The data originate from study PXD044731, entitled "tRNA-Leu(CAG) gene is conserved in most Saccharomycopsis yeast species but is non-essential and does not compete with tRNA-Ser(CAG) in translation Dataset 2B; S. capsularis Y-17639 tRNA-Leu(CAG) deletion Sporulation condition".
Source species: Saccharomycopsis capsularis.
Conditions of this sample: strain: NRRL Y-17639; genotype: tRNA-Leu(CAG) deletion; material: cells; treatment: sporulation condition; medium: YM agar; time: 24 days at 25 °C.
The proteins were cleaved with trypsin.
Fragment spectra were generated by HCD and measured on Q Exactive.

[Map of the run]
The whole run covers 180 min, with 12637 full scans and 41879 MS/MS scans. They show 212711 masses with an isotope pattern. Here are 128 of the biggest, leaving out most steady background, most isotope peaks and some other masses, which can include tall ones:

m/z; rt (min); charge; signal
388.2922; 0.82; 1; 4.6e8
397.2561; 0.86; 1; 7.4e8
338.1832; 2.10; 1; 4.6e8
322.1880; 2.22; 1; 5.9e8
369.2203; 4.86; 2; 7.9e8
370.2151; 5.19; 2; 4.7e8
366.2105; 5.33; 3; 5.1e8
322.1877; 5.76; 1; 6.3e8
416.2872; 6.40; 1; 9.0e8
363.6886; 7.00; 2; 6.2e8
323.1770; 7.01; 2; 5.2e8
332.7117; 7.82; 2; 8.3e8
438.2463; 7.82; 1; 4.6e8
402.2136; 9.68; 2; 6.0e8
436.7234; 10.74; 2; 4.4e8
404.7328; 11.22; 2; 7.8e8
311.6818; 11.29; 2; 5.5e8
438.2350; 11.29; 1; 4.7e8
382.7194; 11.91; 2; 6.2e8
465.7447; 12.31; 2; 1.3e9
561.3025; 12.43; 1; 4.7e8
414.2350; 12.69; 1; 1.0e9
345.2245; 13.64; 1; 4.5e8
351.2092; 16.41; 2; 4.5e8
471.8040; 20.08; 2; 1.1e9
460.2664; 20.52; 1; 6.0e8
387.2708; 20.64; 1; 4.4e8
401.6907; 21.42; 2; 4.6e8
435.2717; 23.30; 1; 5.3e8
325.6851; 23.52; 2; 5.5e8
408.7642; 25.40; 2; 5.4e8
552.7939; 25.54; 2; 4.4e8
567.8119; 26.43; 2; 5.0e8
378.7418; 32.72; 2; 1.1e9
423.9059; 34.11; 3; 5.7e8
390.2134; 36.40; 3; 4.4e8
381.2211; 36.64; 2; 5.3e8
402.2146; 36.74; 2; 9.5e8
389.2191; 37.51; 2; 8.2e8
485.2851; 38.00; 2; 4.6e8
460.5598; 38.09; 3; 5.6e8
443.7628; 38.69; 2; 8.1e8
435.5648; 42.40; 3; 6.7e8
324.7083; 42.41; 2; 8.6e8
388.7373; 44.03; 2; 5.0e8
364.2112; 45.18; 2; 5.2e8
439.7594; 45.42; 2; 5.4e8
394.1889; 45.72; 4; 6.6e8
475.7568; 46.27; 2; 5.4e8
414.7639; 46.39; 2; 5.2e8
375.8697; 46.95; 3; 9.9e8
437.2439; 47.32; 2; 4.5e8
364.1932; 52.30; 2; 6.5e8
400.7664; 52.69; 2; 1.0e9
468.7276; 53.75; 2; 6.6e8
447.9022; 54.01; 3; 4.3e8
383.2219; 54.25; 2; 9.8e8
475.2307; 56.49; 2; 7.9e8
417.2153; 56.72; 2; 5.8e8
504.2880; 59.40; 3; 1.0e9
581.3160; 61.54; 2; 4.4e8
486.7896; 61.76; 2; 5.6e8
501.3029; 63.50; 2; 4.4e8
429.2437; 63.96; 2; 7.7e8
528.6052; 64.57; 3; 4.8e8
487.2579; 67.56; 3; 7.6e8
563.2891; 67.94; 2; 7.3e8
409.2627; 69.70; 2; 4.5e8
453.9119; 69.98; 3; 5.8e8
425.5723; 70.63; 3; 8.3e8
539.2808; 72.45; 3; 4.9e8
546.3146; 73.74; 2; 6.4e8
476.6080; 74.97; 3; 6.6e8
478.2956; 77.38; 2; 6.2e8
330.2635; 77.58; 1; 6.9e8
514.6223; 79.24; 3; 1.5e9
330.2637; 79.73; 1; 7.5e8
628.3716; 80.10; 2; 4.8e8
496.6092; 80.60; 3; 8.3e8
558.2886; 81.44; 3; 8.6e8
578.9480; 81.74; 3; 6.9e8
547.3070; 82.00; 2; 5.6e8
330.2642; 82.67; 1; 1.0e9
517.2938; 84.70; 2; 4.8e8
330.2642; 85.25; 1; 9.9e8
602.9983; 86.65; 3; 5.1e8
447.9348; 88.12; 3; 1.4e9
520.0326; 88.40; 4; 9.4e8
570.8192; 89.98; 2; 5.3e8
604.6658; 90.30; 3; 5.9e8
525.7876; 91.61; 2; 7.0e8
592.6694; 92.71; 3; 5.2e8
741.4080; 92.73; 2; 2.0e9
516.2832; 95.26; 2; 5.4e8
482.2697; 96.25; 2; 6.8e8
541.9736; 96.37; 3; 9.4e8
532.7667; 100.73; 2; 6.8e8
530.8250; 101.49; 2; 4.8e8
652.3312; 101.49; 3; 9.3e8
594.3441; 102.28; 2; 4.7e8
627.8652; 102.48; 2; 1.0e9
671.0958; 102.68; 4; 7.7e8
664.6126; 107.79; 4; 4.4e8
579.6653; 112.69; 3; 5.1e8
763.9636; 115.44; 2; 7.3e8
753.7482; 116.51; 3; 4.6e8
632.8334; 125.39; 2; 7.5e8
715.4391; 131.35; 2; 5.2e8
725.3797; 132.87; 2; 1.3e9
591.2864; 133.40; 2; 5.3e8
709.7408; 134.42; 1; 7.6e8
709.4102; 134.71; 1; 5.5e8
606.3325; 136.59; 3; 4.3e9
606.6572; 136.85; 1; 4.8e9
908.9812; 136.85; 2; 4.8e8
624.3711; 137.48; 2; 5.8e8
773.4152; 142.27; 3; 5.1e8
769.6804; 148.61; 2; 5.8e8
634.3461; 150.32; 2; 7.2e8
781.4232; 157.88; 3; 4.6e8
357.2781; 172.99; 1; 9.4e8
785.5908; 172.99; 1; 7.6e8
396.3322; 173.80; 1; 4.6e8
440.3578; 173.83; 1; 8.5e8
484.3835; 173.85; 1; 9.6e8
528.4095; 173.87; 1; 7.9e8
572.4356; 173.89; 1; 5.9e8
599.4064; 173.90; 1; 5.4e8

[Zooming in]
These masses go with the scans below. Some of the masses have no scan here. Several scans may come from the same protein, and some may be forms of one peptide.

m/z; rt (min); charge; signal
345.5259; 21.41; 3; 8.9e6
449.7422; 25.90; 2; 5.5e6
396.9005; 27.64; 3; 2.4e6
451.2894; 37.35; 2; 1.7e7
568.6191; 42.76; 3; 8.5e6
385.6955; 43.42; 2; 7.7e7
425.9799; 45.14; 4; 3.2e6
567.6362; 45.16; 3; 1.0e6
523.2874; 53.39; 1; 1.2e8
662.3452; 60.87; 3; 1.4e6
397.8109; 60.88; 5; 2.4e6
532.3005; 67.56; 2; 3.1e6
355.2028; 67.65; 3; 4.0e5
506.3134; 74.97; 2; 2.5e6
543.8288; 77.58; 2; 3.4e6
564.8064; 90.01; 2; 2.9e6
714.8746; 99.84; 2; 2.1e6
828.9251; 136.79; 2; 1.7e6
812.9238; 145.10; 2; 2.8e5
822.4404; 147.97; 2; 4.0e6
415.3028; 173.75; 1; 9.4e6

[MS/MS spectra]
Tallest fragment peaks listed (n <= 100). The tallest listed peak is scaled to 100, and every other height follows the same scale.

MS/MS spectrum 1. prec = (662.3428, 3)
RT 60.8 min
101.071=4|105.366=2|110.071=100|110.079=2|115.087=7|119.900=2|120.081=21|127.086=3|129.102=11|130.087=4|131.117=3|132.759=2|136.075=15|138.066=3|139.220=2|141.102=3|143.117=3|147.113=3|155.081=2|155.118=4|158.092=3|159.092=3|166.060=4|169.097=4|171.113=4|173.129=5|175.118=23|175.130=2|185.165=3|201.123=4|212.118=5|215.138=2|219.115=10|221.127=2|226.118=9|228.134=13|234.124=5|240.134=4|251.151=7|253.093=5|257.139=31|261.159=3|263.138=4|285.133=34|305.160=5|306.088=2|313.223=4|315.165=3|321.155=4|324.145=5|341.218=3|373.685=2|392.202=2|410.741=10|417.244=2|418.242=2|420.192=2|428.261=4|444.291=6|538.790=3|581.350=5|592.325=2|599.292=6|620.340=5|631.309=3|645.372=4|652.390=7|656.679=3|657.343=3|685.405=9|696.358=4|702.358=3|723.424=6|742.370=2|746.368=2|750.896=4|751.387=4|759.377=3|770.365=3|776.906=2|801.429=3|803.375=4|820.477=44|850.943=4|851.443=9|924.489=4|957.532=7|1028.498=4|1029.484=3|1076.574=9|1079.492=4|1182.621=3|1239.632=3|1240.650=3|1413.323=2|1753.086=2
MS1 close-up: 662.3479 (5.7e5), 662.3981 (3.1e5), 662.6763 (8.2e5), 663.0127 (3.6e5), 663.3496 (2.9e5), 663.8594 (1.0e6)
Ions assigned:
mz,ion
175.118,y1 +R
444.291,y4 +GVL
581.350,y5 +H
652.390,y6 +A
723.424,y7 +A
820.477,y8 +P
410.741,y8^2
957.532,y9 +H
620.340,y12^2 +GPQ
750.896,y14^2 +NF
850.943,y16^2 +TV
924.489,y17^2 +F
285.133,b2 +HF
599.292,b5 +TVN
746.368,b6 +F
373.685,b6^2
803.375,b7 +G
1028.498,b9 +PQ
158.092,y1-NH3
742.370,y14-NH3^2
234.124,b4-H2O^2
257.139,a2
656.679,parent-NH3^3
127.086,internal GP-CO
141.102,internal PA-CO
155.081,internal GP
169.097,internal PA
173.129,internal TV-CO
201.123,internal TV
226.118,internal PQ
240.134,internal PAA
315.165,internal TVN
101.071,Q immonium
110.071,H immonium
120.081,F immonium
What it could be:
1. HFTVNFGPQHPAAHGVLR, probability 99%
Source protein: NADH-quinone oxidoreductase subunit D domain-containing protein (DASC09_020550, A0AAV5QK23, Saccharomycopsis crataegensis)

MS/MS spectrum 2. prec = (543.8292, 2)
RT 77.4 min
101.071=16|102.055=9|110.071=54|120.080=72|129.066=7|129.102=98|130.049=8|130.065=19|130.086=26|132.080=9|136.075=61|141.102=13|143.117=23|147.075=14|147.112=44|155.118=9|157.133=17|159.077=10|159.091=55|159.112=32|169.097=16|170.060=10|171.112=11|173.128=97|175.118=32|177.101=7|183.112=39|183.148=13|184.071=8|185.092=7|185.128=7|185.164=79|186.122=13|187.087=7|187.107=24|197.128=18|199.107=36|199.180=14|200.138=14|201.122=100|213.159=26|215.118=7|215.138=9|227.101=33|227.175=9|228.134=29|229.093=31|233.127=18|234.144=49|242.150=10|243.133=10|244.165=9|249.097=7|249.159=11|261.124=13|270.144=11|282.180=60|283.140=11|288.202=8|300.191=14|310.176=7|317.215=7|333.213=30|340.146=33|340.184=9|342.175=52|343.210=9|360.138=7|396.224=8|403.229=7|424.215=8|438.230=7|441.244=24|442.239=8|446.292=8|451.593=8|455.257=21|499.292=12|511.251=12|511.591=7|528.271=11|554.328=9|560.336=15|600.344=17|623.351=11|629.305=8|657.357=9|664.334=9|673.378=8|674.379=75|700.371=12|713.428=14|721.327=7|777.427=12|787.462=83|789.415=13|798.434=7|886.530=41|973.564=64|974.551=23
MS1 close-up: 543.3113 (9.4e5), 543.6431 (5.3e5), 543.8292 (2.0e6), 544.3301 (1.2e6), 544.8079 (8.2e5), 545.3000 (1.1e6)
Ions assigned:
mz,ion
147.112,y1 +K
234.144,y2 +S
333.213,y3 +V
446.292,y4 +I
560.336,y5 +N
674.379,y6 +N
787.462,y7 +L
886.530,y8 +V
973.564,y9 +S
201.122,b2 +IS
300.191,b3 +V
129.102,y1-H2O
130.086,y1-NH3
657.357,y6-NH3
183.112,b2-H2O
282.180,b3-H2O
623.351,b6-H2O
173.128,a2
342.175,internal LNN
441.244,internal VLNN
455.257,internal LNNI
What it could be:
1. ISVLNNIVSK, probability 99%
Source protein: Uso1 protein (DASC09_013160, A0AAV5QHA1, Saccharomycopsis crataegensis)

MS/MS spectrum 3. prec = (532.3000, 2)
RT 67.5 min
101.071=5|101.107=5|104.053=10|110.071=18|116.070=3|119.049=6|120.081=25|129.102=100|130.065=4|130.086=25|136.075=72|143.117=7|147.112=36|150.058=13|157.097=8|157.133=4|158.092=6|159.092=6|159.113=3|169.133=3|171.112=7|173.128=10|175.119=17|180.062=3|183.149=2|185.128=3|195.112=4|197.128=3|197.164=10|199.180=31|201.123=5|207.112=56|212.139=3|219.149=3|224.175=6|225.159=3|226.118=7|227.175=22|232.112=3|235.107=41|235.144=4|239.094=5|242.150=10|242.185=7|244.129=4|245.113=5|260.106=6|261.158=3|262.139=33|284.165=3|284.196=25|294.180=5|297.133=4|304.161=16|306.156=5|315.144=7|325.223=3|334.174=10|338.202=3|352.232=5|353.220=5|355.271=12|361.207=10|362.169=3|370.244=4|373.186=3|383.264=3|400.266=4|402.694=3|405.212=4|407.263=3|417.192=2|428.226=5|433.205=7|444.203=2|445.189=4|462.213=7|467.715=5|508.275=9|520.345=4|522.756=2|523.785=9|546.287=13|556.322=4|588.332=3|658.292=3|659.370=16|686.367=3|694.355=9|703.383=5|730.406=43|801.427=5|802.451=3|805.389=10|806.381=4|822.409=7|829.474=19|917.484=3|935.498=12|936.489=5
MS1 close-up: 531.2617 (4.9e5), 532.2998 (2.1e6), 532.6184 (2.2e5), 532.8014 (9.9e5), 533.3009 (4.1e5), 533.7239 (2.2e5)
Ions assigned:
mz,ion
147.112,y1 +K
262.139,y2 +D
361.207,y3 +V
508.275,y4 +F
694.355,y5 +W
822.409,y6 +Q
935.498,y7 +L
242.185,b2 +KL
370.244,b3 +Q
556.322,b4 +W
703.383,b5 +F
802.451,b6 +V
917.484,b7 +D
129.102,y1-H2O
130.086,y1-NH3
244.129,y2-H2O
245.113,y2-NH3
805.389,y6-NH3
224.175,b2-H2O
225.159,b2-NH3
352.232,b3-H2O
353.220,b3-NH3
686.367,b5-NH3
101.107,a1
523.785,parent-NH3^2
362.169,internal FVD
428.226,internal LQW
462.213,internal QWF
101.071,Q immonium
120.081,F immonium
159.092,W immonium
What it could be:
1. KLQWFVDK, probability 99%
Source protein: glutamate--tRNA ligase (DASC09_063410, A0AAV5QWR7, Saccharomycopsis crataegensis)

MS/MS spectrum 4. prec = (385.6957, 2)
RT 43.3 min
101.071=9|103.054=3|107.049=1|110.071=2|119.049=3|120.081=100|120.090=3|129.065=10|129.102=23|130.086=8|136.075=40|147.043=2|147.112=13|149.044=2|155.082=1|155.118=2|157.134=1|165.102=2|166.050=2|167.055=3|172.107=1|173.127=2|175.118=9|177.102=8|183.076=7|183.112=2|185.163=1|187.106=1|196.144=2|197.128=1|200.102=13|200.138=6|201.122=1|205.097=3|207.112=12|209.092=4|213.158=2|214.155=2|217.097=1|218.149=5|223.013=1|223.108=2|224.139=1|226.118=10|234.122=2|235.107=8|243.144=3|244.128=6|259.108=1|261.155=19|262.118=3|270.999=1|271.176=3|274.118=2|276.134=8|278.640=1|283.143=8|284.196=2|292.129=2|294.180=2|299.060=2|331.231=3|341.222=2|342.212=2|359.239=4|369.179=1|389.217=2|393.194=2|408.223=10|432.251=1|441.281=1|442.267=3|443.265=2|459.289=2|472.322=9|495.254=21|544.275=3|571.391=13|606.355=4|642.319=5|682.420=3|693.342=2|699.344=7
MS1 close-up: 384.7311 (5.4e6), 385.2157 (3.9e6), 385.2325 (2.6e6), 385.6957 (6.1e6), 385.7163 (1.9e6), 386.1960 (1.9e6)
Ions assigned:
mz,ion
147.112,y1 +K
261.155,y2 +N
408.223,y3 +F
495.254,y4 +S
642.319,y5 +F
699.344,y6 +G
129.065,b2 +AG
276.134,b3 +F
129.102,y1-H2O
130.086,y1-NH3
243.144,y2-H2O
244.128,y2-NH3
101.071,a2
177.102,internal GF-CO
205.097,internal GF
207.112,internal FS-CO
217.097,internal FS-H2O
234.122,internal FN-CO
235.107,internal FS
262.118,internal FN
274.118,internal GFS-H2O
292.129,internal GFS
120.081,F immonium
What it could be:
1. AGFSFNK, probability 99%
Source protein: Uncharacterized protein (DASC09_050920, A0AAV5QSB0, Saccharomycopsis crataegensis)

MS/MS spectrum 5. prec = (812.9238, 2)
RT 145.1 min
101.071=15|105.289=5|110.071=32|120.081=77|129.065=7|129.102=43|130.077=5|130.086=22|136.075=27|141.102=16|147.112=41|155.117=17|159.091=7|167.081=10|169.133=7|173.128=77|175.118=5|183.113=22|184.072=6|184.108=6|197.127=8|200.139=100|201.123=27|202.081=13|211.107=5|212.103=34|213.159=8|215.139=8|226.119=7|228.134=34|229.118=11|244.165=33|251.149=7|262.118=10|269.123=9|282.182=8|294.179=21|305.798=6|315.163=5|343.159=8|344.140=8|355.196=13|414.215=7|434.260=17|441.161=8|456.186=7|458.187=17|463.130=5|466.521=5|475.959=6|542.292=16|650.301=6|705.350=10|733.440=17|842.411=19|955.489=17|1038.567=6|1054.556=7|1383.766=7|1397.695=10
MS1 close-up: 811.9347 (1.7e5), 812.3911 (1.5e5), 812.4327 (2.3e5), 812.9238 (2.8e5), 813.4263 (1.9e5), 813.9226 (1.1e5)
Ions assigned:
mz,ion
147.112,y1 +K
294.179,y2 +F
542.292,y4 +TF
705.350,y5 +Y
842.411,y6 +H
955.489,y7 +L
1054.556,y8 +V
1397.695,y11 +DDI
228.134,b2 +NI
343.159,b3 +D
458.187,b4 +D
129.102,y1-H2O
130.086,y1-NH3
211.107,b2-NH3
441.161,b4-NH3
200.139,a2
315.163,a3
201.123,internal ID-CO
213.159,internal IV
229.118,internal ID
251.149,internal LH
344.140,internal IDD
110.071,H immonium
120.081,F immonium
136.075,Y immonium
What it could be:
1. NIDDIVLHYTFFK, probability 99%
Source protein: Cox11 protein (DASC09_003060, A0AAV5QE99, Saccharomycopsis crataegensis)

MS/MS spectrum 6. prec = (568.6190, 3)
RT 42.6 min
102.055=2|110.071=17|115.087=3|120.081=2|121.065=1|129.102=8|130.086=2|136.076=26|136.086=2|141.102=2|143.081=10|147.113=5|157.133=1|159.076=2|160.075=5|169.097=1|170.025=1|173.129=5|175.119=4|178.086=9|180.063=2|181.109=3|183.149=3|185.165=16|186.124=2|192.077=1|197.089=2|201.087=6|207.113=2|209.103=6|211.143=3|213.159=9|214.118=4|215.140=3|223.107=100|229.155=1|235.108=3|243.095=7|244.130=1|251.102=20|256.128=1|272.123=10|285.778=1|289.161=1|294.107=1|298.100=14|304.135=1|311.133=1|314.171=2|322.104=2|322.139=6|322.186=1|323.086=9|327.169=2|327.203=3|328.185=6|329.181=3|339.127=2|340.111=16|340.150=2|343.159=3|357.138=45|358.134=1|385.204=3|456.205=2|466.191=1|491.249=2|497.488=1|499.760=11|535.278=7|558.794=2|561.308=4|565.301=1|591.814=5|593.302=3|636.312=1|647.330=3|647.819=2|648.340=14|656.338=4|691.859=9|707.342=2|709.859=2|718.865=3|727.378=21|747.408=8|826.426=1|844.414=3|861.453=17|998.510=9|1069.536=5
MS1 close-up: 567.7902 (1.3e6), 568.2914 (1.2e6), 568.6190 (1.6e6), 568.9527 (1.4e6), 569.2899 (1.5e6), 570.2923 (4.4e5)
Ions assigned:
mz,ion
175.119,y1 +R
289.161,y2 +N
561.308,y4 +SK(+57.02)
648.340,y5 +S
747.408,y6 +V
861.453,y7 +N
998.510,y8 +H
499.760,y8^2
535.278,y9^2 +A
591.814,y10^2 +I
656.338,y11^2 +E
691.859,y12^2 +A
727.378,y13^2 +A
251.102,b2 +SY
322.139,b3 +A
491.249,y8-NH3^2
647.330,y11-H2O^2
718.865,y13-NH3^2
223.107,a2
115.087,internal AA-CO
143.081,internal AA
181.109,internal AH-CO
186.124,internal NV-CO
201.087,internal AE
207.113,internal YA-CO
209.103,internal AH
214.118,internal NV
235.108,internal YA
272.123,internal AAE
314.171,internal AEI
322.186,internal IAH
385.204,internal AAEI
102.055,E immonium
110.071,H immonium
136.076,Y immonium
What it could be:
1. SYAAEIAHNVSSK(+57.02)NR, probability 75%
Source protein: Ribosomal 60S subunit protein L32 (DASC09_011300, A0AAV5QFT0, Saccharomycopsis crataegensis), if the peptide is right

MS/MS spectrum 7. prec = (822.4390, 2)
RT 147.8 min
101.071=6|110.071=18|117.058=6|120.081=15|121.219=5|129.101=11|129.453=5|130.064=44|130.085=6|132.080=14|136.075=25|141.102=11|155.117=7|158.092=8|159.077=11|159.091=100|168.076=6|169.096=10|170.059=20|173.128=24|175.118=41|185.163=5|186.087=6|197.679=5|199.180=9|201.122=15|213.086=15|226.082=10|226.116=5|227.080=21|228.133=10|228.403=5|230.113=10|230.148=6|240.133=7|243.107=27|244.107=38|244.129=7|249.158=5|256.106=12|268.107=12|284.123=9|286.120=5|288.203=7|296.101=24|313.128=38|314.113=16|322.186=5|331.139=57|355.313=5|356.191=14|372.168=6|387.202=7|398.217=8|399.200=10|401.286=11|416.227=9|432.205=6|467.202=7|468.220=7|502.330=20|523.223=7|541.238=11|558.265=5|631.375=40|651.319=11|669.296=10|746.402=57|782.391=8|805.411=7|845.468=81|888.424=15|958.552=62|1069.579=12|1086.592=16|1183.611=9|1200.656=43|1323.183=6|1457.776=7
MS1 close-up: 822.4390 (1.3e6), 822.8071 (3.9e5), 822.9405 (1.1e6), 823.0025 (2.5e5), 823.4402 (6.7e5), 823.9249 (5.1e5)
Ions assigned:
mz,ion
175.118,y1 +R
288.203,y2 +L
401.286,y3 +L
631.375,y5 +E(+14.02)S
746.402,y6 +D
845.468,y7 +V
958.552,y8 +L
1200.656,y10 +NQ
1457.776,y13 +GSI
244.107,b2 +WG
331.139,b3 +S
558.265,b5 +IN
158.092,y1-NH3
1069.579,y9-NH3
313.128,b3-H2O
541.238,b5-NH3
669.296,b6-NH3
173.128,internal SI-CO
201.122,internal SI
228.133,internal IN
243.107,internal NQ
356.191,internal INQ
101.071,Q immonium
159.091,W immonium
What it could be:
1. WGSINQLVDE(+14.02)SLLR, probability 50%
Source protein: uS12 prolyl 3,4-dihydroxylase (DASC09_048940, A0AAV5QS62, Saccharomycopsis crataegensis), if the peptide is right

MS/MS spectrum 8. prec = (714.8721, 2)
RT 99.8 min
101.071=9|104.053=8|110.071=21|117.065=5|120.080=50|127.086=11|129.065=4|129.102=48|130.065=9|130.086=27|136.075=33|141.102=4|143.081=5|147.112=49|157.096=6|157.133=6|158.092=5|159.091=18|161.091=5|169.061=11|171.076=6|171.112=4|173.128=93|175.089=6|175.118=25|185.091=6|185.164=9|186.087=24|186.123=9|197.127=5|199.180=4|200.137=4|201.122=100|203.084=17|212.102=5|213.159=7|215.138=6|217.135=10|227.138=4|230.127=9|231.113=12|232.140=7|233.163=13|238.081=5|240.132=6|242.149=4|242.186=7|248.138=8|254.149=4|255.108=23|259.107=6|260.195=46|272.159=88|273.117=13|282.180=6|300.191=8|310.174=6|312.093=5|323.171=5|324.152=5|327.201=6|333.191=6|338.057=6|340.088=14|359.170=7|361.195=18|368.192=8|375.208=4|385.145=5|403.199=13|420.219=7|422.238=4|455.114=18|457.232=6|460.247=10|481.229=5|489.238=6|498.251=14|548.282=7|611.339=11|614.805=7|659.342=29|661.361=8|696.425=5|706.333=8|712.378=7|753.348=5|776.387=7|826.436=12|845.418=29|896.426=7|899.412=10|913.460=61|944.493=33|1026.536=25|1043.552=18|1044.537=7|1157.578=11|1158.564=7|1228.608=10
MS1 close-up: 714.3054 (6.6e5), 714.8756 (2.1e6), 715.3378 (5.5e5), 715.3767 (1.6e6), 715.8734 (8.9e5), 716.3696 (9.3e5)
Ions assigned:
mz,ion
175.118,y1 +R
361.195,y2 +W
498.251,y3 +H
611.339,y4 +L
712.378,y5 +T
826.436,y6 +N
913.460,y7 +S
457.232,y7^2
1026.536,y8 +I
1157.578,y9 +M
1228.608,y10 +A
614.805,y10^2
201.122,b2 +SL
272.159,b3 +A
403.199,b4 +M
158.092,y1-NH3
481.229,y3-NH3
896.426,y7-NH3
254.149,b3-H2O
173.128,a2
104.053,M immonium
110.071,H immonium
159.091,W immonium
What it could be:
1. SLAMISNTLHWR, probability 99%
Source protein: Csr1 protein (DASC09_027300, A0AAV5QM39, Saccharomycopsis crataegensis)

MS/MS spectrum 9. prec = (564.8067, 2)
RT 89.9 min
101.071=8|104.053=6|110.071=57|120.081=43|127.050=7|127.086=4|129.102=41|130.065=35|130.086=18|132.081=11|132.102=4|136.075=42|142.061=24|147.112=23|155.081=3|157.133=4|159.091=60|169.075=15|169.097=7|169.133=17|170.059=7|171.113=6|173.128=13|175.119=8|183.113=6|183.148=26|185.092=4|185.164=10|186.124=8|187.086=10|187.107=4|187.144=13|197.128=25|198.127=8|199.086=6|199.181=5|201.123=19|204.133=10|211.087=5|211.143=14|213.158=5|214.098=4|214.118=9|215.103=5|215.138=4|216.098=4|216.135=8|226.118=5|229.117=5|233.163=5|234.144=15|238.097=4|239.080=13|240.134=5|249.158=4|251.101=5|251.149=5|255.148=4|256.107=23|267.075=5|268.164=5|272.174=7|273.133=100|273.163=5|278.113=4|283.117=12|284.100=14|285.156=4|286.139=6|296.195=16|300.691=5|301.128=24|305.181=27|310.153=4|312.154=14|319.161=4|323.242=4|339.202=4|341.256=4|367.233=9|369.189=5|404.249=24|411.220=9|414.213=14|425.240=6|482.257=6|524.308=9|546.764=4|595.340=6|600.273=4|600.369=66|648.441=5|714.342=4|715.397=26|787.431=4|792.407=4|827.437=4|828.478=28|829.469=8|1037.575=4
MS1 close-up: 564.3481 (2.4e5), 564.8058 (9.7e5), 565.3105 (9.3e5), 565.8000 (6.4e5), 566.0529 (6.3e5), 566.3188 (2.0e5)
Ions assigned:
mz,ion
147.112,y1 +K
234.144,y2 +S
305.181,y3 +A
404.249,y4 +V
600.369,y6 +PV
300.691,y6^2
715.397,y7 +D
828.478,y8 +L
301.128,b2 +NW
414.213,b3 +L
129.102,y1-H2O
130.086,y1-NH3
216.135,y2-H2O
283.117,b2-H2O
284.100,b2-NH3
273.133,a2
296.195,internal PVV
312.154,internal DPV
367.233,internal PVVA
411.220,internal DPVV
425.240,internal LDPV
159.091,W immonium
What it could be:
1. NWLDPVVASK, probability 99%
Source protein: Csr1 protein (DASC09_027300, A0AAV5QM39, Saccharomycopsis crataegensis)

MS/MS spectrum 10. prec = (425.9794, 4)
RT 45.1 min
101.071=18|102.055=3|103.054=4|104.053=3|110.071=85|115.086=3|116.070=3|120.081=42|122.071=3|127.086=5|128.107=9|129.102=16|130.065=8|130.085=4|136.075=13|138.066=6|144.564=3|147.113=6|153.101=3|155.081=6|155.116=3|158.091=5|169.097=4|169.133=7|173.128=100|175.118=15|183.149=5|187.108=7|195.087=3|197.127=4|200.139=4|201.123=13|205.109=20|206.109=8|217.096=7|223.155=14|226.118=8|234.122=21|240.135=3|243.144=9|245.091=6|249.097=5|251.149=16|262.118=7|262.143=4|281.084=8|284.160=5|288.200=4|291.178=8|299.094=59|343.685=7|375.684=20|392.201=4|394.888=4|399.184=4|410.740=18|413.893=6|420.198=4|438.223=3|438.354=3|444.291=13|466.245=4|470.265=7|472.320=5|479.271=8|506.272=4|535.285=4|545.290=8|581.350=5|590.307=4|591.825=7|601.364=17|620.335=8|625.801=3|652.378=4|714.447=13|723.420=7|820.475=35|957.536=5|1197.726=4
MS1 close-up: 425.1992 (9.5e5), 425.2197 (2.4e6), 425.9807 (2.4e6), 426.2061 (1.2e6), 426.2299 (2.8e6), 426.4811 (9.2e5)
Relative to scan 1, this peptide measures about 284.12 Da lighter. Shared peaks include scan 1's y1, y4, y5, y7, y8, y8^2, y9 and y12^2.
Ions assigned:
mz,ion
175.118,y1 +R
288.200,y2 +L
444.291,y4 +GV
581.350,y5 +H
291.178,y5^2
723.420,y7 +AA
820.475,y8 +P
410.740,y8^2
957.536,y9 +H
479.271,y9^2
591.825,y11^2 +PQ
394.888,y11^3
620.335,y12^2 +G
413.893,y12^3
201.123,b2 +TV
158.091,y1-NH3
173.128,a2
127.086,internal GP-CO
155.081,internal GP
169.097,internal PA
195.087,internal HG
226.118,internal PQ
234.122,internal NF-CO
240.135,internal PAA
262.118,internal NF
420.198,internal GPQH
101.071,Q immonium
110.071,H immonium
120.081,F immonium
What it could be:
1. TVNFGPQHPAAHGVLR, probability 99%
Source protein: NADH-quinone oxidoreductase subunit D domain-containing protein (DASC09_020550, A0AAV5QK23, Saccharomycopsis crataegensis)

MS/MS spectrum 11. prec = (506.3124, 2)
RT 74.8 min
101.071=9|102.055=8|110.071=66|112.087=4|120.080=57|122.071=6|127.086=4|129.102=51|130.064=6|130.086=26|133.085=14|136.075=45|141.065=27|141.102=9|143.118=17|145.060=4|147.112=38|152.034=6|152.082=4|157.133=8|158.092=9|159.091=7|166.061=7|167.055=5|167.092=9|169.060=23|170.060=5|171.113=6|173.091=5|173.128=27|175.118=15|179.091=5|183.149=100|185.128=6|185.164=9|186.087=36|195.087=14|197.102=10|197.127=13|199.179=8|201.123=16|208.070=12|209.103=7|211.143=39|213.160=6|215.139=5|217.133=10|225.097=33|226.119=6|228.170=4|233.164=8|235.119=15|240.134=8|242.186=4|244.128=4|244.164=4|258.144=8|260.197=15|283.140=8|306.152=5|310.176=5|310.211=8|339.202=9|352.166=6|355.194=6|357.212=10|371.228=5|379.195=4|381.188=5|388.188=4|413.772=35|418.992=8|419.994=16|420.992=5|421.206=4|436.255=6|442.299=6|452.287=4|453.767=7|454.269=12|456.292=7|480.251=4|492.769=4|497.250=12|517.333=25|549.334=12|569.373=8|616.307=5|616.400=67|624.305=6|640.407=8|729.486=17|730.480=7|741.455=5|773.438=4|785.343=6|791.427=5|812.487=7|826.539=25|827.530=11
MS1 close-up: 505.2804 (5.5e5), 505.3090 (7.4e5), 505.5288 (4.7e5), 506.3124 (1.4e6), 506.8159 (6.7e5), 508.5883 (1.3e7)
Ions assigned:
mz,ion
147.112,y1 +K
260.197,y2 +I
517.333,y5 +GSI
616.400,y6 +V
729.486,y7 +I
826.539,y8 +P
413.772,y8^2
186.087,b2 +AN
283.140,b3 +P
129.102,y1-H2O
130.086,y1-NH3
242.186,y2-H2O
442.299,y4-H2O
169.060,b2-NH3
379.195,b4-NH3
158.092,a2
226.119,internal VGS-H2O
240.134,internal GSI-H2O
244.128,internal VGS
258.144,internal GSI
310.211,internal PIV
357.212,internal IVGS
371.228,internal GSII
What it could be:
1. ANPIVGSIIK, probability 99%
Source protein: glutamate--tRNA ligase (DASC09_063410, A0AAV5QWR7, Saccharomycopsis crataegensis)

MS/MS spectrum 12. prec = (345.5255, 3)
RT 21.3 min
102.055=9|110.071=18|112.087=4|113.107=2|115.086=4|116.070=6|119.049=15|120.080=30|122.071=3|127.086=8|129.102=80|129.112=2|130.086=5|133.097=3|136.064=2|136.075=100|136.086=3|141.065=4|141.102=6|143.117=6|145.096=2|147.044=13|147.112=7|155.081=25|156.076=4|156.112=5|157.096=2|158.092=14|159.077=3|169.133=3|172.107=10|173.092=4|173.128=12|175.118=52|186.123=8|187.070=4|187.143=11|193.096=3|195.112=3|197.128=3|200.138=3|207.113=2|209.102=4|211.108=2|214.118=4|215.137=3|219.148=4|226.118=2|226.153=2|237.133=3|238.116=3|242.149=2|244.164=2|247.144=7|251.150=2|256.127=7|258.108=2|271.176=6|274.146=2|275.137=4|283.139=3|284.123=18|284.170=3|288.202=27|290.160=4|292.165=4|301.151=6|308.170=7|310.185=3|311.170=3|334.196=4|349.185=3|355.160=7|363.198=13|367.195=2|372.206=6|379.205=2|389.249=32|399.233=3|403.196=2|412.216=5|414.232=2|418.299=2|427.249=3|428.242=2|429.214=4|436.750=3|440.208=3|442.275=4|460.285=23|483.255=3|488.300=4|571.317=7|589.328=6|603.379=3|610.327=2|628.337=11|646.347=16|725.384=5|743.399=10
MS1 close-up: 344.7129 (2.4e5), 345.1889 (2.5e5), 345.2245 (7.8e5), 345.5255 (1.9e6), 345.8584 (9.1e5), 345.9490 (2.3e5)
Ions assigned:
mz,ion
175.118,y1 +R
288.202,y2 +L
389.249,y3 +T
460.285,y4 +A
589.328,y5 +E
646.347,y6 +G
743.399,y7 +P
372.206,y7^2
292.165,b2 +YK
195.112,b3^2 +P
158.092,y1-NH3
271.176,y2-NH3
186.123,y3-H2O^2
442.275,y4-H2O
571.317,y5-H2O
628.337,y6-H2O
725.384,y7-H2O
363.198,y7-H2O^2
427.249,y8-H2O^2
275.137,b2-NH3
429.214,b4-NH3
127.086,internal PG-CO
145.096,internal AT-CO
155.081,internal PG
159.077,internal GE-CO
173.092,internal AT
187.070,internal GE
187.143,internal TL-CO
197.128,internal TL-H2O
215.137,internal TL
226.153,internal KP
258.108,internal GEA
284.123,internal PGE
355.160,internal PGEA
412.216,internal KPGE
102.055,E immonium
112.087,R-NH3 immonium
129.112,R immonium
136.075,Y immonium
What it could be:
1. YKPGEATLR, probability 99%
Source protein: glutamine--tRNA ligase (DASC09_044010, A0AAV5QQR1, Saccharomycopsis crataegensis)

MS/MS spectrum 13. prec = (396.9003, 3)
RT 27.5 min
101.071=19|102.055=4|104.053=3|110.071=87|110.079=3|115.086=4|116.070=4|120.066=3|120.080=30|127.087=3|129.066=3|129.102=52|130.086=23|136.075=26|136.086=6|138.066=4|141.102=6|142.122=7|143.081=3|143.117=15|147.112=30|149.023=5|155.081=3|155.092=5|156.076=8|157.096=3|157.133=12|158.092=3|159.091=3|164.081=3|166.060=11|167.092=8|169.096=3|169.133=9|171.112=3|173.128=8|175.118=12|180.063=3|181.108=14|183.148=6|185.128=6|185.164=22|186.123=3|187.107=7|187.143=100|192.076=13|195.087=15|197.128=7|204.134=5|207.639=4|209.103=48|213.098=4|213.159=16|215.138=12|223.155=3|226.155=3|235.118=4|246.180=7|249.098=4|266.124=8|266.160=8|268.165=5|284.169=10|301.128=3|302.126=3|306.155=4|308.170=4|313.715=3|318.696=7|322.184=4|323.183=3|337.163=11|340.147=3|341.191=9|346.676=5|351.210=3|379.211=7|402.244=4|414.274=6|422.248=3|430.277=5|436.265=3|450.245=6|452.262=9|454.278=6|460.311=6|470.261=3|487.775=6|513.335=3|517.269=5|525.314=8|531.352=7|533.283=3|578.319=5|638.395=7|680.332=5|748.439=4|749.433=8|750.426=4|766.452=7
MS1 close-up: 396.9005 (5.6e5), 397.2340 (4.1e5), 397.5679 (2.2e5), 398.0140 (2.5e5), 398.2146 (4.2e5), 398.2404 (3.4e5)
Ions assigned:
mz,ion
147.112,y1 +K
284.169,y2 +H
341.191,y3 +G
454.278,y4 +L
525.314,y5 +A
638.395,y6 +L
766.452,y7 +Q
452.262,y8^2 +H
487.775,y9^2 +A
215.138,b2 +TL
129.102,y1-H2O
130.086,y1-NH3
266.160,y2-H2O
323.183,y3-H2O
436.265,y4-H2O
749.433,y7-NH3
197.128,b2-H2O
268.165,b3-H2O
533.283,b5-H2O
187.143,a2
308.170,internal LGH
322.184,internal LAH
337.163,internal AHQ
450.245,internal LAHQ
101.071,Q immonium
110.071,H immonium
What it could be:
1. TLAHQLALGHK, probability 99%
Source protein: 27S pre-rRNA (Guanosine2922-2'-O)-methyltransferase (DASC09_059680, A0AAV5QV00, Saccharomycopsis crataegensis)

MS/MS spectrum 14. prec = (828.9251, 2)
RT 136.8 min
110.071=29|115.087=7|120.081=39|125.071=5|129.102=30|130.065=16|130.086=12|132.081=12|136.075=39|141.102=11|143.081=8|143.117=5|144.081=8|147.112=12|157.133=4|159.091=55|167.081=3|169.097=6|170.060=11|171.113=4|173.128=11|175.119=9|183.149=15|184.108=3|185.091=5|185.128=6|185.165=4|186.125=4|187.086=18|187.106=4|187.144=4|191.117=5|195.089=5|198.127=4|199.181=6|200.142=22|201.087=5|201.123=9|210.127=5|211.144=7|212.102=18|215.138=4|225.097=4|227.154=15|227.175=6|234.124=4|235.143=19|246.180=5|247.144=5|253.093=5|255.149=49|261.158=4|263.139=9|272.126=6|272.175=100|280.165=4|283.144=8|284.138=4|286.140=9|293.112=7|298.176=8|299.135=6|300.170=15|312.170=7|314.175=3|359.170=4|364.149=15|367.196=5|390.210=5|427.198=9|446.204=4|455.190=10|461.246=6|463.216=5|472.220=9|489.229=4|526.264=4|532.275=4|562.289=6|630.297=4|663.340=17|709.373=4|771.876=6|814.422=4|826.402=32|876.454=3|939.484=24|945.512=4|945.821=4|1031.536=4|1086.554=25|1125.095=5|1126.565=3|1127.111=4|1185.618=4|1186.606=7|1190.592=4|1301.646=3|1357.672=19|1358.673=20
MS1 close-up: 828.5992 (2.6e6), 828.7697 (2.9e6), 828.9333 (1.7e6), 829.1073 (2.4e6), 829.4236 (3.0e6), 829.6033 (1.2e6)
Ions assigned:
mz,ion
175.119,y1 +R
390.210,y3 +TN
461.246,y4 +A
562.289,y5 +T
663.340,y6 +T
826.402,y7 +Y
939.484,y8 +L
1086.554,y9 +F
1185.618,y10 +V
1357.672,y12 +GD
300.170,b2 +WI
472.220,b4 +GD
272.175,a2
286.140,internal IGD
120.081,F immonium
136.075,Y immonium
159.091,W immonium
1358.673,y12 M+1
What it could be:
1. WIGDVFLYTTATNR, probability 99%
Source protein: Coatomer subunit beta' (DASC09_005770, A0AAV5QET5, Saccharomycopsis crataegensis)

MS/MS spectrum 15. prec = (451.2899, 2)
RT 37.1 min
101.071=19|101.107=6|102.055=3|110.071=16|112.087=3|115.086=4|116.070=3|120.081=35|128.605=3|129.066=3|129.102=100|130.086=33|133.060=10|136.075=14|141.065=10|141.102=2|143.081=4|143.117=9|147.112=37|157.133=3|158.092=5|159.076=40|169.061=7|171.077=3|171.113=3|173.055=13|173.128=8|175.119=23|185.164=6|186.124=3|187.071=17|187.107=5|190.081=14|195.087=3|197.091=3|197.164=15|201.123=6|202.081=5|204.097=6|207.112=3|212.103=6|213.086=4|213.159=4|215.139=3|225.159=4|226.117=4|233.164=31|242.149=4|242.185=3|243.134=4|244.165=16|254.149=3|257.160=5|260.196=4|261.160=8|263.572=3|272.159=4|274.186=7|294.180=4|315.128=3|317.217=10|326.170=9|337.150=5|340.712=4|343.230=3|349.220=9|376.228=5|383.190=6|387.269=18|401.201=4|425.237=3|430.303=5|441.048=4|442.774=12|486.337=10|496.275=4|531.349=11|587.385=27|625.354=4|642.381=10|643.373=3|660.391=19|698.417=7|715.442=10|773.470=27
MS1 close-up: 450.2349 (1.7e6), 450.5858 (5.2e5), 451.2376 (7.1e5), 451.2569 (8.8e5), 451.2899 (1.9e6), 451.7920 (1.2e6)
Ions assigned:
mz,ion
147.112,y1 +K
260.196,y2 +L
317.217,y3 +G
430.303,y4 +L
660.391,y6 +TE
773.470,y7 +L
242.185,b2 +KL
343.230,b3 +T
642.381,b6 +ELG
129.102,y1-H2O
130.086,y1-NH3
225.159,b2-NH3
625.354,b6-NH3
101.107,a1
442.774,parent-NH3^2
401.201,internal TELG
102.055,E immonium
What it could be:
1. KLTELGLK, probability 99%
Source protein: Coatomer subunit beta' (DASC09_005770, A0AAV5QET5, Saccharomycopsis crataegensis)

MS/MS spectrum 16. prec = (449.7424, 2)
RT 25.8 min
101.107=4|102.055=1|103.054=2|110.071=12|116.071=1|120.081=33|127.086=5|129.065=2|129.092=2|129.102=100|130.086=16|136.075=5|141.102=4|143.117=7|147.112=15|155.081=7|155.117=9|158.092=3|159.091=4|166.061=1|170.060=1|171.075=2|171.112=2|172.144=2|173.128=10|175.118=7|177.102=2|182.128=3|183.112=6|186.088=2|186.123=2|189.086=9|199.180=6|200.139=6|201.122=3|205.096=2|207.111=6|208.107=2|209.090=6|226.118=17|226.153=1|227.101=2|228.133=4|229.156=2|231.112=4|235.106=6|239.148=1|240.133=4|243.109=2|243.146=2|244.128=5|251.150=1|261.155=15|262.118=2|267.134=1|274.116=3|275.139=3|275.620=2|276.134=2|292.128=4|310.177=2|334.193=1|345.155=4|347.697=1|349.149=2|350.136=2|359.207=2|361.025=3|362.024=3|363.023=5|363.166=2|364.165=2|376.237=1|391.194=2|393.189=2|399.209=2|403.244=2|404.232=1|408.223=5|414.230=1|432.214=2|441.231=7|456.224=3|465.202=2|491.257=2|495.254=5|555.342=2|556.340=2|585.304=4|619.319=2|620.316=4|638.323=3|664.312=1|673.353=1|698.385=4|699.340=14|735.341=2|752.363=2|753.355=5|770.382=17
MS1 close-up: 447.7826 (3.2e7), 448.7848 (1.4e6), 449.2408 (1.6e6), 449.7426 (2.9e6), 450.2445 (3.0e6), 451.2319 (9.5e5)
Compared with scan 4, the neutral mass is about 128.09 Da heavier. The peaks in common include scan 4's y1, y2, y3, y4 and y6. Moved by the same mass: scan 4's b3 to 404.232 (b4 here).
Ions assigned:
mz,ion
147.112,y1 +K
261.155,y2 +N
408.223,y3 +F
495.254,y4 +S
699.340,y6 +GF
770.382,y7 +A
200.139,b2 +KA
404.232,b4 +GF
491.257,b5 +S
638.323,b6 +F
752.363,b7 +N
129.102,y1-H2O
130.086,y1-NH3
243.146,y2-H2O
244.128,y2-NH3
391.194,y3-NH3
753.355,y7-NH3
182.128,b2-H2O
183.112,b2-NH3
239.148,b3-H2O
240.133,b3-NH3
620.316,b6-H2O
735.341,b7-NH3
101.107,a1
172.144,a2
441.231,parent-NH3^2
274.116,internal GFS-H2O
276.134,internal AGF
292.128,internal GFS
349.149,internal SFN
363.166,internal AGFS
120.081,F immonium
What it could be:
1. KAGFSFNK, probability 99%
Source protein: Uncharacterized protein (DASC09_050920, A0AAV5QSB0, Saccharomycopsis crataegensis)

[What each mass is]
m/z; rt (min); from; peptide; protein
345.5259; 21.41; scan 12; YKPGEATLR; glutamine--tRNA ligase (A0AAV5QQR1)
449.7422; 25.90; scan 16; KAGFSFNK; Uncharacterized protein (A0AAV5QSB0)
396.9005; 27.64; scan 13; TLAHQLALGHK; 27S pre-rRNA (Guanosine2922-2'-O)-methyltransferase (A0AAV5QV00)
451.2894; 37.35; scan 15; KLTELGLK; Coatomer subunit beta' (A0AAV5QET5)
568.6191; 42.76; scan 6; SYAAEIAHNVSSK(+57.02)NR (uncertain); Ribosomal 60S subunit protein L32 (A0AAV5QFT0), if the peptide is right
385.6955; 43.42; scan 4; AGFSFNK; Uncharacterized protein (A0AAV5QSB0)
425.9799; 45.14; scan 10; TVNFGPQHPAAHGVLR; NADH-quinone oxidoreductase subunit D domain-containing protein (A0AAV5QK23)
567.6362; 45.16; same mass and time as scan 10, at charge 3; TVNFGPQHPAAHGVLR; NADH-quinone oxidoreductase subunit D domain-containing protein (A0AAV5QK23)
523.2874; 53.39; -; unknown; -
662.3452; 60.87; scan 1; HFTVNFGPQHPAAHGVLR; NADH-quinone oxidoreductase subunit D domain-containing protein (A0AAV5QK23)
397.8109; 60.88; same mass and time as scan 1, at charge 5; HFTVNFGPQHPAAHGVLR; NADH-quinone oxidoreductase subunit D domain-containing protein (A0AAV5QK23)
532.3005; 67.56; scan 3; KLQWFVDK; glutamate--tRNA ligase (A0AAV5QWR7)
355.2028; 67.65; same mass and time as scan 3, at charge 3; KLQWFVDK; glutamate--tRNA ligase (A0AAV5QWR7)
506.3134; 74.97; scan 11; ANPIVGSIIK; glutamate--tRNA ligase (A0AAV5QWR7)
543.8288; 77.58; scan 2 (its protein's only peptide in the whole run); ISVLNNIVSK; Uso1 protein (A0AAV5QHA1) (rests on one peptide)
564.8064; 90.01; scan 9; NWLDPVVASK; Csr1 protein (A0AAV5QM39)
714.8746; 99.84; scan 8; SLAMISNTLHWR; Csr1 protein (A0AAV5QM39)
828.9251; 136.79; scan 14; WIGDVFLYTTATNR; Coatomer subunit beta' (A0AAV5QET5)
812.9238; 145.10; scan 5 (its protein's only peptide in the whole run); NIDDIVLHYTFFK; Cox11 protein (A0AAV5QE99) (rests on one peptide)
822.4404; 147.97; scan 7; WGSINQLVDE(+14.02)SLLR (uncertain); uS12 prolyl 3,4-dihydroxylase (A0AAV5QS62), if the peptide is right
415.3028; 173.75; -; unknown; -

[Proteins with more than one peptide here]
- Scans 1 and 10: 2 peptides of NADH-quinone oxidoreductase subunit D domain-containing protein (DASC09_020550, A0AAV5QK23, Saccharomycopsis crataegensis). These scans cover residues 78-95 of its 462 residues.
- Scans 3 and 11: 2 peptides of glutamate--tRNA ligase (DASC09_063410, A0AAV5QWR7, Saccharomycopsis crataegensis). These scans cover residues 135-144 and 446-453 of its 718 residues.
- Scans 4 and 16: 2 peptides of Uncharacterized protein (DASC09_050920, A0AAV5QSB0, Saccharomycopsis crataegensis). These scans cover residues 6-13 of its 63 residues.
- Scans 8 and 9: 2 peptides of Csr1 protein (DASC09_027300, A0AAV5QM39, Saccharomycopsis crataegensis). These scans cover residues 198-209 and 357-366 of its 487 residues.
- Scans 14 and 15: 2 peptides of Coatomer subunit beta' (DASC09_005770, A0AAV5QET5, Saccharomycopsis crataegensis). These scans cover residues 547-560 and 729-736 of its 859 residues.